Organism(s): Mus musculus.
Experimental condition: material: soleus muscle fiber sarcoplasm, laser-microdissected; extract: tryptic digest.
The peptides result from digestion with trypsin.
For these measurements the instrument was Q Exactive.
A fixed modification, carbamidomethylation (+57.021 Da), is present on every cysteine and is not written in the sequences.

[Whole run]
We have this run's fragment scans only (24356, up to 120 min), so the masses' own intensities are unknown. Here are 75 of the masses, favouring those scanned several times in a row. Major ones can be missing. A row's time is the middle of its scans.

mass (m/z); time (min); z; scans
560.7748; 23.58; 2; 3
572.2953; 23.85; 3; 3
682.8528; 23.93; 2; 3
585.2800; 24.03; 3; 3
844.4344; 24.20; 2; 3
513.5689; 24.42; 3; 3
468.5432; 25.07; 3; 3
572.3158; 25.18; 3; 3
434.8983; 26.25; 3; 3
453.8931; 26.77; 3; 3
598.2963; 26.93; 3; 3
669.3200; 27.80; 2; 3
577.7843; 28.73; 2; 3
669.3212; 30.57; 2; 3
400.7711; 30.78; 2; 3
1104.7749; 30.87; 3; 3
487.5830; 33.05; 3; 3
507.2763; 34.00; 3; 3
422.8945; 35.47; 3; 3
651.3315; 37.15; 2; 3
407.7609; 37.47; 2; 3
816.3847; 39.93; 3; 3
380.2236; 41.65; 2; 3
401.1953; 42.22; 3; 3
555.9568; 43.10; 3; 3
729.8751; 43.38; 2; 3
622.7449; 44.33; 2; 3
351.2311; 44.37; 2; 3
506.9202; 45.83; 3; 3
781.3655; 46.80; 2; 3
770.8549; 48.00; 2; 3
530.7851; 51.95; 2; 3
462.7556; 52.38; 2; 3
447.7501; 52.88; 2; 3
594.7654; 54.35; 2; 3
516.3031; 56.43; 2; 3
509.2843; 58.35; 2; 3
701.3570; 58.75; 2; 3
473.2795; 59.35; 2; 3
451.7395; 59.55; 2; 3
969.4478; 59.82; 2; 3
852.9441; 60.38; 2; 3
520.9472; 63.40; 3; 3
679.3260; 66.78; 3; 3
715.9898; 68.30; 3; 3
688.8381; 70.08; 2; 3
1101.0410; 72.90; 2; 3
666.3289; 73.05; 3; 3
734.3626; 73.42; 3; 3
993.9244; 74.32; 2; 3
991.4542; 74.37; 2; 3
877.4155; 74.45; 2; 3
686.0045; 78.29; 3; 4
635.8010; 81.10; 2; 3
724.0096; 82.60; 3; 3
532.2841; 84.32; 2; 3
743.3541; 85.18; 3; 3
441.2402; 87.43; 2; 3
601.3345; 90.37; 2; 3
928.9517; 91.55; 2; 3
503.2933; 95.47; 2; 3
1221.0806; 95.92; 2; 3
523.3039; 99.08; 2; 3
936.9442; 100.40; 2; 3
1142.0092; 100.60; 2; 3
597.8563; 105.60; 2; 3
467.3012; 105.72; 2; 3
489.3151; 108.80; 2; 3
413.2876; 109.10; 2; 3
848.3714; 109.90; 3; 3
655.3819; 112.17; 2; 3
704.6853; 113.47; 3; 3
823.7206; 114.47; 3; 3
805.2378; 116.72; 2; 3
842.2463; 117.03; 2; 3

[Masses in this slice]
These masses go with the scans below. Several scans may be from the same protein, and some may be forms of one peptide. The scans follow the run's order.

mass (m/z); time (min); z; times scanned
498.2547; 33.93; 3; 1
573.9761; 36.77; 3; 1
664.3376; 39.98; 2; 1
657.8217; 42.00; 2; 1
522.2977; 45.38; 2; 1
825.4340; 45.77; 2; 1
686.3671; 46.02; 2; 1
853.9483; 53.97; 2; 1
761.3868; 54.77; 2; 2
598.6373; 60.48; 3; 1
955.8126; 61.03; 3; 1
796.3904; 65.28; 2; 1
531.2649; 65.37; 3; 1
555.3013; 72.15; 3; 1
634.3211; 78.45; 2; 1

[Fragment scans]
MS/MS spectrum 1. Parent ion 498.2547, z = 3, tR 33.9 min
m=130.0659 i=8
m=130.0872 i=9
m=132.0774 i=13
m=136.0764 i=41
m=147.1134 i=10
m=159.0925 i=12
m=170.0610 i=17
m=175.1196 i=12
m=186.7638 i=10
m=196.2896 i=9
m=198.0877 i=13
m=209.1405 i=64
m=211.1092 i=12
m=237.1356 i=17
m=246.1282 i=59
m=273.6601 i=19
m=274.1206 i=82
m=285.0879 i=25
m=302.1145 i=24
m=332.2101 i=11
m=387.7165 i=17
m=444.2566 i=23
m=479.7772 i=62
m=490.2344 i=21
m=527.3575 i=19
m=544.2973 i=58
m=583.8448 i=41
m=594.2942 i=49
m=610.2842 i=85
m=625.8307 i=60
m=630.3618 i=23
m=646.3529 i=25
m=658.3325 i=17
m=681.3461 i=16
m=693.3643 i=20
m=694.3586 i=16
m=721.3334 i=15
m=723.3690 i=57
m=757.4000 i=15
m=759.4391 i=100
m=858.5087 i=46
Candidates:
#1 NQYEALVETNRR: 0.99
Peak identities: y8^2 = 479.7772 | y10^2 = 625.8307 | y9^2 = 544.2973 | imm(Y) = 136.0764 | y7^2 = 444.2566 | y4^2 = 273.6601 | y6^2 = 387.7165 | y5-NH3 = 658.3325 | y11-NH3^2 = 681.3461 | y6-NH3 = 757.4000 | y1 = 175.1196

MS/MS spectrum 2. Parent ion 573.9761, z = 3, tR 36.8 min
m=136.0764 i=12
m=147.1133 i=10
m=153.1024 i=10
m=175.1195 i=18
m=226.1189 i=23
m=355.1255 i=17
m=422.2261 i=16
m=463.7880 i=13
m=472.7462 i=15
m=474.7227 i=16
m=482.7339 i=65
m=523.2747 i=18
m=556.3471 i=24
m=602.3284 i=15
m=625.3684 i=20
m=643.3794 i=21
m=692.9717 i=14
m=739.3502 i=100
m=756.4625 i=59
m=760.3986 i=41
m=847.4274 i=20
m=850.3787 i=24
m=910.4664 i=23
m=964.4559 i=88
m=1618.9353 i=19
Candidates:
#1 KTVNLSIPQSETSSTK: 0.90
From: AMP deaminase 1 (Ampd1, Q3V1D3)
Peak identities: y7 = 739.3502 | y9 = 964.4559 | y9^2 = 482.7339 | b7 = 756.4625 | b5 = 556.3471 | y8-NH3 = 850.3787 | internal PQ = 226.1189 | b6 = 643.3794 | b6-H2O = 625.3684 | y5 = 523.2747 | y4 = 422.2261 | y1 = 147.1133

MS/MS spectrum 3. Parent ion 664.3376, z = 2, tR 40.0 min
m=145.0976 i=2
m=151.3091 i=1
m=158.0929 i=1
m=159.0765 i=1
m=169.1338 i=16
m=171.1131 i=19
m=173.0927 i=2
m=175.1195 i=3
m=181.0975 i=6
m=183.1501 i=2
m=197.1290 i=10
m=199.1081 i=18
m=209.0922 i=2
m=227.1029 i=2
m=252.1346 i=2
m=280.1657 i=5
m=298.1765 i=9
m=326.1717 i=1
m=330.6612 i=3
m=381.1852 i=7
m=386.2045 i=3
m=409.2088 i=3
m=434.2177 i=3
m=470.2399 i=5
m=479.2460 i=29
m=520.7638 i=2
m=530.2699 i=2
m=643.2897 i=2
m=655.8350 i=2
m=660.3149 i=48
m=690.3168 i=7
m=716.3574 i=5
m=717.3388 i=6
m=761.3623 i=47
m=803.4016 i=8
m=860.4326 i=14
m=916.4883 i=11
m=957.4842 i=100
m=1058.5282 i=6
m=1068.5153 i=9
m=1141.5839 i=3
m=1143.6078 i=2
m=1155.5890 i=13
Candidates:
#1 ATPTPVTPEMQR: 0.99
From: Nebulin (Neb, A0A571BF58)
Peak identities: y8 = 957.4842 | y5 = 660.3149 | y6 = 761.3623 | y8^2 = 479.2460 | internal TP-CO = 171.1131 | internal TP = 199.1081 | internal PV-CO = 169.1338 | y7 = 860.4326 | y10 = 1155.5890 | internal PV = 197.1290 | internal TPV = 298.1765 | y6^2 = 381.1852 | y9 = 1058.5282 | internal TP-H2O = 181.0975 | internal TPV-H2O = 280.1657 | y8-H2O^2 = 470.2399 | y3 = 434.2177 | y1 = 175.1195 | y9-H2O^2 = 520.7638 | internal PE = 227.1029 | b3-H2O = 252.1346 | internal PE-H2O = 209.0922 | y5-NH3 = 643.2897 | a2 = 145.0976 | b2 = 173.0927 | y1-NH3 = 158.0929

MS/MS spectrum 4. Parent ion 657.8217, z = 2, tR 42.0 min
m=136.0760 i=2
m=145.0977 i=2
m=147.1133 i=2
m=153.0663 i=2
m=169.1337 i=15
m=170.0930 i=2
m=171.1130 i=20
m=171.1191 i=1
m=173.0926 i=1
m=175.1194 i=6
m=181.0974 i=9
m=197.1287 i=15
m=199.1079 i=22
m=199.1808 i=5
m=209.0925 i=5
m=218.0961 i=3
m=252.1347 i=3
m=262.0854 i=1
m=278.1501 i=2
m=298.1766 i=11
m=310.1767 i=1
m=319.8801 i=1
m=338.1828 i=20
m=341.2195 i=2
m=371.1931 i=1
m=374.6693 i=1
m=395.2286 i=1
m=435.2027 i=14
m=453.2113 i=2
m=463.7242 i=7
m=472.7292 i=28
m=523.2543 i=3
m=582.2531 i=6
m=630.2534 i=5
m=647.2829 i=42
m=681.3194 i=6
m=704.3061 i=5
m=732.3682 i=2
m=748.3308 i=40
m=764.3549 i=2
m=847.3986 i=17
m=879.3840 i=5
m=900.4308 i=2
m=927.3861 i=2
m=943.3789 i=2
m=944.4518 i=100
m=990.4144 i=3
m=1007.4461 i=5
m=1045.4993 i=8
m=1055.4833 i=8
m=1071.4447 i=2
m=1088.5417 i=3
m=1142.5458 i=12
Candidates:
#1 ATPTPVTPDMER: 0.99
From: Nebulin (Neb, A0A571BF58)
Peak identities: y8 = 944.4518 | y5 = 647.2829 | y6 = 748.3308 | y8^2 = 472.7292 | internal TP = 199.1079 | internal TP-CO = 171.1130 | y7 = 847.3986 | internal PV-CO = 169.1337 | internal PV = 197.1287 | y3 = 435.2027 | y10 = 1142.5458 | internal TPV = 298.1766 | internal TP-H2O = 181.0974 | y9 = 1045.4993 | y8-H2O^2 = 463.7242 | y1 = 175.1194 | y5-NH3 = 630.2534 | b3-H2O = 252.1347 | y9^2 = 523.2543 | a2 = 145.0977 | b4 = 371.1931 | internal PTPV = 395.2286 | y6^2 = 374.6693 | b2 = 173.0926
Probably co-isolated: NM[Oxidation]QDMVEDYR (2+, m/z 658.77): b2 = 262.0854 | y2 = 338.1828 | y3 = 453.2113 | y4 = 582.2531 | y5 = 681.3194 | y7 = 927.3861

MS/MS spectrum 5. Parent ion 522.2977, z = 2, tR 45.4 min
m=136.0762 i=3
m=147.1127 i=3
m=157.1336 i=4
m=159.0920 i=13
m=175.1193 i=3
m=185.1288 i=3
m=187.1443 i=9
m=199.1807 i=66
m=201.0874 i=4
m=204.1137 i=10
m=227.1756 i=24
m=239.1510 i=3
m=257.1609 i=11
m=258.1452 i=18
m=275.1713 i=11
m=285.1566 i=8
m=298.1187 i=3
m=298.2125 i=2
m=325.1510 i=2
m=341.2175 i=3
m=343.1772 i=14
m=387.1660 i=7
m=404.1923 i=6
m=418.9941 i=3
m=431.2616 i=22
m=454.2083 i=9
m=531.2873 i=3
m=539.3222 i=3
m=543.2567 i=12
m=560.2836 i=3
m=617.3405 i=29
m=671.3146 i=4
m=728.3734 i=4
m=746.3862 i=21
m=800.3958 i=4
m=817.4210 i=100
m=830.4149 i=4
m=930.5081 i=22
Candidates:
#1 ILAEWK[Formyl]QK: 0.90
From: Myosin-7 (Myh7, Q91Z83) (or a close relative)
Peak identities: y6 = 817.4210 | a2 = 199.1807 | y4 = 617.3405 | b2 = 227.1756 | y7 = 930.5081 | y3 = 431.2616 | y5 = 746.3862 | y2-NH3 = 258.1452 | internal WK[Formyl] = 343.1772 | imm(W) = 159.0920 | internal AEWK[Formyl] = 543.2567 | y2 = 275.1713 | y2-H2O = 257.1609 | internal K[Formyl]Q = 285.1566 | internal AEW = 387.1660 | internal LA-CO = 157.1336 | y5-H2O = 728.3734 | internal AE = 201.0874 | y6-NH3 = 800.3958 | internal LA = 185.1288 | y1 = 147.1127 | b3 = 298.2125

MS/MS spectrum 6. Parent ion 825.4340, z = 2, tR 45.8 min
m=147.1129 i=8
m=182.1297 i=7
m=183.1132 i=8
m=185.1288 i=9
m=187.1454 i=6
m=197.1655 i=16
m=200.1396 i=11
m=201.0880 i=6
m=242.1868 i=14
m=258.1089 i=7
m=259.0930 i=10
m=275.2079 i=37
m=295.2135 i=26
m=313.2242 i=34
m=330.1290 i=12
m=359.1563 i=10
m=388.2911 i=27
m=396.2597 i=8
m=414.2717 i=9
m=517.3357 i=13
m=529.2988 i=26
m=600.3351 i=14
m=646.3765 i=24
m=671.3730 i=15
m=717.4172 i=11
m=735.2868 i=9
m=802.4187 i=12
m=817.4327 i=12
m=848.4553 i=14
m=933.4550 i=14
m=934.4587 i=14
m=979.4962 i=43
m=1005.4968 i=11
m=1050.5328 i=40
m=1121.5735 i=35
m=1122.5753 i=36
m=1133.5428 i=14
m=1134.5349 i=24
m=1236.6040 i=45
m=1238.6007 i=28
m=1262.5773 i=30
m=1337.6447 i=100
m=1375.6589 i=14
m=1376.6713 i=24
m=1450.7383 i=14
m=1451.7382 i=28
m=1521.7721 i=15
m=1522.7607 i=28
Candidates:
#1 KAITDAAMMAEELKK: 0.99
From: Myosin-7 (Myh7, Q91Z83) (or a close relative)
Peak identities: y12 = 1337.6447 | y11 = 1236.6040 | y8 = 979.4962 | y9 = 1050.5328 | y2 = 275.2079 | y10 M+1 = 1122.5753 | y10 = 1121.5735 | b3 = 313.2242 | b12 = 1262.5773 | y3 = 388.2911 | b3-H2O = 295.2135 | b5 = 529.2988 | y5 = 646.3765 | y14 = 1521.7721 | b7 = 671.3730 | y7 = 848.4553 | b11 = 1133.5428 | y13 = 1450.7383 | b9 M+1 = 934.4587 | b9 = 933.4550 | internal LK = 242.1868 | b6 = 600.3351 | b13 = 1375.6589 | y4 = 517.3357 | internal AEE = 330.1290 | b8 = 802.4187 | b2 = 200.1396 | y6 = 717.4172 | internal TDAA = 359.1563 | internal EE = 259.0930 | b4 = 414.2717 | internal AI = 185.1288 | b2-NH3 = 183.1132 | b4-H2O = 396.2597 | y1 = 147.1129 | b2-H2O = 182.1297 | internal DAA = 258.1089 | internal AE = 201.0880

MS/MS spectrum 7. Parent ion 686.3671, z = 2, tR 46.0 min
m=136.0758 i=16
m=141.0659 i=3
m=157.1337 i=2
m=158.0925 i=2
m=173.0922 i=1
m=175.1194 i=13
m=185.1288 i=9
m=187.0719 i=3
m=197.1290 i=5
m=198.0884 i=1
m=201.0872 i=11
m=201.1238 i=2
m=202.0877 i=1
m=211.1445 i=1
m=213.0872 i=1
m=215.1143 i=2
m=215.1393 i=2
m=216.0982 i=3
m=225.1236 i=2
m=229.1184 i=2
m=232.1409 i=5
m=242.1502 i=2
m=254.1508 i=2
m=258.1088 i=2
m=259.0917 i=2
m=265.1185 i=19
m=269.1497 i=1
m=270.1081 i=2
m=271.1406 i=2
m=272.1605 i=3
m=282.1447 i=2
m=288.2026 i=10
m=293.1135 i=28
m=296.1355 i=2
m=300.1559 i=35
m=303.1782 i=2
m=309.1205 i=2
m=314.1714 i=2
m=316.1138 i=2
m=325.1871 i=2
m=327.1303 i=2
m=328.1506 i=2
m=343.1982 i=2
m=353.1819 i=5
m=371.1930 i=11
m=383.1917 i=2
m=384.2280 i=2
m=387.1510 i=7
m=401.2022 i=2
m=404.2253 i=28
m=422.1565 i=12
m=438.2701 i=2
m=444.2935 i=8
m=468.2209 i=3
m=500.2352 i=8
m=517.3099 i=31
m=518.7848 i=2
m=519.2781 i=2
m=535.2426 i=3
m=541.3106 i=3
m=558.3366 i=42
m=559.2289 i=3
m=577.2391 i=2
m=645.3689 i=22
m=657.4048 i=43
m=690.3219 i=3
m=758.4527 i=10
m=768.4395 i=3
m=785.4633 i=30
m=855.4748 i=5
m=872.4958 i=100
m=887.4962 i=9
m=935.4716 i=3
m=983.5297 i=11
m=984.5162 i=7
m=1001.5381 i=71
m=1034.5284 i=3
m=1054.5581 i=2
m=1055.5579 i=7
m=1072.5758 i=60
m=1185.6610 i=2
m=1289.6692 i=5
Candidates:
#1 ADIAESQVNK[Formyl]LR: 0.90
From: Myosin-7 (Myh7, Q91Z83) (or a close relative)
Peak identities: y7 = 872.4958 | y8 = 1001.5381 | y9 = 1072.5758 | y5 = 657.4048 | y4 = 558.3366 | b3 = 300.1559 | y6 = 785.4633 | y1 = 175.1194 | b4 = 371.1930 | y8-H2O = 983.5297 | internal AE = 201.0872 | y2 = 288.2026 | internal IA = 185.1288 | y3 = 444.2935 | b5 = 500.2352 | y9-NH3 = 1055.5579 | y8-NH3 = 984.5162 | y7-NH3 = 855.4748 | b4-H2O = 353.1819 | b2 = 187.0719 | y4-NH3 = 541.3106 | y6-NH3 = 768.4395 | internal SQ = 216.0982 | a3 = 272.1605 | internal IA-CO = 157.1337 | y9-H2O = 1054.5581 | internal DI = 229.1184 | internal DI-CO = 201.1238 | internal IAE = 314.1714 | y10 = 1185.6610 | internal NK[Formyl] = 271.1406 | a4 = 343.1982 | b3-H2O = 282.1447 | internal IAES = 401.2022 | y1-NH3 = 158.0925 | internal AE-CO = 173.0922 | internal SQ-H2O = 198.0884

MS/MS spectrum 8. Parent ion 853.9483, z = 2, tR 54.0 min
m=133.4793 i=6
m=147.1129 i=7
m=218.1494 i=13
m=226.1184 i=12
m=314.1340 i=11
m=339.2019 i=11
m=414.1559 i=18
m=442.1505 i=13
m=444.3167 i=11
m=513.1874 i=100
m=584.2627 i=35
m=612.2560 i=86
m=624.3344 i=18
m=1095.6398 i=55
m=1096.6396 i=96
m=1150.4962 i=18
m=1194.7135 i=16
Candidates:
#1 GSCHAVPDTPQILLAK: 0.90
From: Nebulin (Neb, A0A571BF58)
Peak identities: b5 = 513.1874 | b6 = 612.2560 | y10 = 1095.6398 | a6 = 584.2627 | a4 = 414.1559 | b11 = 1150.4962 | y11 = 1194.7135 | y2 = 218.1494 | b4 = 442.1505 | internal PQ = 226.1184 | y4 = 444.3167 | internal PDT = 314.1340 | internal PQI = 339.2019 | y1 = 147.1129

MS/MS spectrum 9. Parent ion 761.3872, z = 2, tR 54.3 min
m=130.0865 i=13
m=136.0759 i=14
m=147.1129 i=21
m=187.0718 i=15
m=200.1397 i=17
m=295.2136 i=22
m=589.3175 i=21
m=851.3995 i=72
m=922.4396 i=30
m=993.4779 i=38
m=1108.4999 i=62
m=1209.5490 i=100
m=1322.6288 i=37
Against scan 6, this peptide measures about 128.09 Da lighter. The peaks in common include scan 6's b2 and y1. Moved by the same mass: that scan's y6 to 589.3175 (y5 here), y8 to 851.3995 (y7 here), y9 to 922.4396 (y8 here), y10 to 993.4779 (y9 here), y11 to 1108.4999 (y10 here).
Candidates:
#1 KAITDAAMMAEELK: 0.95
From: Myosin-7 (Myh7, Q91Z83) (or a close relative)
Peak identities: y11 = 1209.5490 | y7 = 851.3995 | y10 = 1108.4999 | y9 = 993.4779 | y12 = 1322.6288 | y8 = 922.4396 | b3-H2O = 295.2136 | y5 = 589.3175 | y1 = 147.1129 | b2 = 200.1397 | internal DA = 187.0718 | y1-NH3 = 130.0865

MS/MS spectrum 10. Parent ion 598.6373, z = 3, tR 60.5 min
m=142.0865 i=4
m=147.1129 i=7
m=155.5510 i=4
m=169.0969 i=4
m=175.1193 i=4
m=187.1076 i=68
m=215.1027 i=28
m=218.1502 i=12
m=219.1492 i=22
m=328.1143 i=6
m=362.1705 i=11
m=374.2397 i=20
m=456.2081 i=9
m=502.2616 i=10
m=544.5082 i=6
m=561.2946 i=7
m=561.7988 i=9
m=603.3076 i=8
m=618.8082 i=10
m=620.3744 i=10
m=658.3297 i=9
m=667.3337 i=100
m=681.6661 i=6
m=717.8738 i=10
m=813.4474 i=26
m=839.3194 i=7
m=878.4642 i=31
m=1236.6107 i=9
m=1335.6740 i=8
Candidates:
#1 DVFVPDDKEEFVK[Formyl]AK: 0.90
From: Myosin-7 (Myh7, Q91Z83)
Peak identities: y11^2 = 667.3337 | a2 = 187.1076 | y7 = 878.4642 | b2 = 215.1027 | y3 = 374.2397 | y2 = 218.1502 | b3 = 362.1705 | y10^2 = 618.8082 | y5 = 620.3744 | y10 = 1236.6107 | internal PDDK = 456.2081 | y9^2 M+1 = 561.7988 | y11-H2O^2 = 658.3297 | y1 = 147.1129 | y9^2 = 561.2946 | internal PDD = 328.1143

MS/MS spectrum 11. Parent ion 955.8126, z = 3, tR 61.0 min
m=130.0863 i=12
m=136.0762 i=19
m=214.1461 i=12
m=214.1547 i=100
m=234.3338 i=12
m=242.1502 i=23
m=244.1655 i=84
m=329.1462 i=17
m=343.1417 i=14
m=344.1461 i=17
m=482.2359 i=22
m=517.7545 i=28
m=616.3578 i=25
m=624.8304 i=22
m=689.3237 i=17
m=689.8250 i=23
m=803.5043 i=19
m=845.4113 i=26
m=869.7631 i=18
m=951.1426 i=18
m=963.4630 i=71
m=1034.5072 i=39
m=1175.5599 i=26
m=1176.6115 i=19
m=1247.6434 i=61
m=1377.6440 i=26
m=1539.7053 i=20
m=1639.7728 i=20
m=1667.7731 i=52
Candidates: no peptide assigned

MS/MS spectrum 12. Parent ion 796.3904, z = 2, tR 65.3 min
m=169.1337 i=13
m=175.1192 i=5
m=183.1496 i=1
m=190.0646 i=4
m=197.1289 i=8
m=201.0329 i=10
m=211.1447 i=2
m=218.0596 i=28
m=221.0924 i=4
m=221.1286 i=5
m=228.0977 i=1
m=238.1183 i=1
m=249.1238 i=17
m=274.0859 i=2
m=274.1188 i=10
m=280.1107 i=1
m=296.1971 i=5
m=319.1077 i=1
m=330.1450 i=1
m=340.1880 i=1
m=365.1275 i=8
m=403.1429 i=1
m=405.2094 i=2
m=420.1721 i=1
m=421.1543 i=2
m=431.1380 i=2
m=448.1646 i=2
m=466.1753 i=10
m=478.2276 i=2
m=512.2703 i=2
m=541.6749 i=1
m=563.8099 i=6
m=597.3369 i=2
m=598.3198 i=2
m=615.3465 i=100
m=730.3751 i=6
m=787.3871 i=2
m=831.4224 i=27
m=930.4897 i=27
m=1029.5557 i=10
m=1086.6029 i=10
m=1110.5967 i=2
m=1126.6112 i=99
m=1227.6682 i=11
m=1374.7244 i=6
Candidates:
#1 GCFTPVVTDPITER: 0.99
From: Nebulin (Neb, A0A571BF58)
Peak identities: y5 = 615.3465 | y10 = 1126.6112 | b2 = 218.0596 | y7 = 831.4224 | y8 = 930.4897 | internal FT = 249.1238 | internal PV-CO = 169.1337 | y11 = 1227.6682 | b4 = 466.1753 | y9 = 1029.5557 | b3 = 365.1275 | internal PV = 197.1289 | y10^2 = 563.8099 | y12 = 1374.7244 | y6 = 730.3751 | y1 = 175.1192 | internal FT-CO = 221.1286 | internal PVV = 296.1971 | a2 = 190.0646 | b4-H2O = 448.1646 | y3 = 405.2094 | y5-NH3 = 598.3198 | internal PVVTD = 512.2703 | parent-H2O^2 = 787.3871 | y5-H2O = 597.3369 | internal PI = 211.1447 | internal PI-CO = 183.1496

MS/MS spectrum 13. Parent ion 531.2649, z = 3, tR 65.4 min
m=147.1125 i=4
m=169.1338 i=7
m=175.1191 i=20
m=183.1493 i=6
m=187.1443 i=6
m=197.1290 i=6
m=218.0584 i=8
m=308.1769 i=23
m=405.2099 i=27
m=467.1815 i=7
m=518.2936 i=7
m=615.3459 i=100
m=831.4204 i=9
Same neutral mass as scan 12, at another charge and at about the same time. Shared peaks include that scan's b2, y1, y3, y5 and y7.
Candidates:
#1 GCFTPVVTDPITER: 0.90
From: Nebulin (Neb, A0A571BF58)
Peak identities: y5 = 615.3459 | y3 = 405.2099 | y5^2 = 308.1769 | y1 = 175.1191 | y7 = 831.4204 | b2 = 218.0584 | internal PV-CO = 169.1338 | y4 = 518.2936 | internal PV = 197.1290

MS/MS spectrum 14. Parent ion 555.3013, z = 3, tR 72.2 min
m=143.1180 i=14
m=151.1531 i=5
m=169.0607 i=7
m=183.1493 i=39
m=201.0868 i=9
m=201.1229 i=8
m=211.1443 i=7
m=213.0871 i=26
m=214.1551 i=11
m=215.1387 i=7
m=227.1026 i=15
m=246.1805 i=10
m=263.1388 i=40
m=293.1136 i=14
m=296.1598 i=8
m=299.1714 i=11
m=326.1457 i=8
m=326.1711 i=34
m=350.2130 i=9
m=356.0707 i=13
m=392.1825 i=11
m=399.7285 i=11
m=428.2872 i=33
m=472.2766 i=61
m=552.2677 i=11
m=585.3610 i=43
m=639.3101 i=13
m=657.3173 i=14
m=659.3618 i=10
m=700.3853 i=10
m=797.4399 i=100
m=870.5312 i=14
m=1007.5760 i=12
Candidates:
#1 EAIGQGTPIPDLPEVK: 0.90
From: Nebulin (Neb, A0A571BF58)
Peak identities: y7 = 797.4399 | y4 = 472.2766 | y5 = 585.3610 | internal PI-CO = 183.1493 | internal IPD = 326.1711 | internal PD = 213.0871 | internal PE = 227.1026 | b7 = 657.3173 | b7-H2O = 639.3101 | y9 = 1007.5760 | internal PDLPE = 552.2677 | internal IGQ = 299.1714 | y2 = 246.1805 | y6 = 700.3853 | b2 = 201.0868 | b3-H2O = 296.1598 | internal PI = 211.1443

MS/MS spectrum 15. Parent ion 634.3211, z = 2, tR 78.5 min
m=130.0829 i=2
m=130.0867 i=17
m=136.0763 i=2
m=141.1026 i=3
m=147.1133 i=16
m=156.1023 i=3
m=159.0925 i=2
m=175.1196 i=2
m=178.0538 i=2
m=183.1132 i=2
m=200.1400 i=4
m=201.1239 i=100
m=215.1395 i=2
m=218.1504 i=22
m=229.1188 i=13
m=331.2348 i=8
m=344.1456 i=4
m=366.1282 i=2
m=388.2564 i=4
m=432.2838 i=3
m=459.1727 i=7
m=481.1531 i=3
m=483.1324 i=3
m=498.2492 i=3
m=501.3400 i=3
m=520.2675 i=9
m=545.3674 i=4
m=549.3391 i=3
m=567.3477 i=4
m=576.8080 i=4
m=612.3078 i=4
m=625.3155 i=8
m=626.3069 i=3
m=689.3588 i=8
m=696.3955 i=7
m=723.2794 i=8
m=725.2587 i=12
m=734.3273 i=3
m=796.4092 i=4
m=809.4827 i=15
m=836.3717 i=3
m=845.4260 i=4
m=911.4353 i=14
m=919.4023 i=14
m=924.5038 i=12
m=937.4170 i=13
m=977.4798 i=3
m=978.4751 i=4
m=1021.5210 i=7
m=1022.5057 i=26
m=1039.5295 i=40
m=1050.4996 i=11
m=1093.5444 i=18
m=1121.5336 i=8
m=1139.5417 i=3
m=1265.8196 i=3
Candidates:
#1 DIDDLELTLAK with a sodium ion in place of a proton (+21.982 Da) (unlocalised): 0.90
From: Myosin-7 (Myh7, Q91Z83) (or a close relative)
Peak identities: a2 = 201.1239 | y9 = 1039.5295 | y9-NH3 = 1022.5057 | y2 = 218.1504 | a10 = 1093.5444 | y1-NH3 = 130.0867 | y1 = 147.1133 | y7 = 809.4827 | b8-H2O = 919.4023 | b2 = 229.1188 | b8 = 937.4170 | y8 = 924.5038 | b9 = 1050.4996 | y9^2 = 520.2675 | b10 = 1121.5336 | b6 = 723.2794 | y3 = 331.2348 | parent-H2O^2 = 625.3155 | b4 = 459.1727 | y9-H2O = 1021.5210 | y6 = 696.3955 | y10^2 = 576.8080 | y2-H2O = 200.1400 | y5 = 545.3674 | b3 = 344.1456 | b7 = 836.3717 | y4 = 432.2838 | internal LT = 215.1395

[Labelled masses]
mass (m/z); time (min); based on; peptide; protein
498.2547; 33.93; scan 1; NQYEALVETNRR; -
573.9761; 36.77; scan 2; KTVNLSIPQSETSSTK; Ampd1
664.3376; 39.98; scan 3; ATPTPVTPEMQR; Neb
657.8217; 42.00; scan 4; ATPTPVTPDMER; Neb
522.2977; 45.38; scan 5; ILAEWK[Formyl]QK; Myh7 (or a close relative)
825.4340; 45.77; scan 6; KAITDAAMMAEELKK; Myh7 (or a close relative)
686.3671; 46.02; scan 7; ADIAESQVNK[Formyl]LR; Myh7 (or a close relative)
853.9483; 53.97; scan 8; GSCHAVPDTPQILLAK; Neb
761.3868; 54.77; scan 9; KAITDAAMMAEELK; Myh7 (or a close relative)
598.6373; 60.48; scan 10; DVFVPDDKEEFVK[Formyl]AK; Myh7
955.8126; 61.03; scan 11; not assigned; -
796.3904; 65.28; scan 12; GCFTPVVTDPITER; Neb
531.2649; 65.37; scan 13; GCFTPVVTDPITER; Neb
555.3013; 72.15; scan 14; EAIGQGTPIPDLPEVK; Neb
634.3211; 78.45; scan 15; DIDDLELTLAK, carrying a sodium ion in place of a proton (+21.982 Da) at an undetermined site; Myh7 (or a close relative)

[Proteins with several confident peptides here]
- Scans 3, 4, 8, 12, 13 and 14: 5 peptides of Nebulin (Neb, A0A571BF58). These scans cover residues 6385-6400, 6946-6961, 7168-7179, 7230-7241 and 7299-7312 of its 7523 residues.
- Scans 5, 6, 7, 9, 10 and 15: 6 peptides of Myosin-7 (Myh7, Q91Z83). These scans cover residues 36-50, 953-963, 1452-1459, 1757-1771 and 1910-1921 of its 1935 residues. 5 of the peptides could also come from a close relative.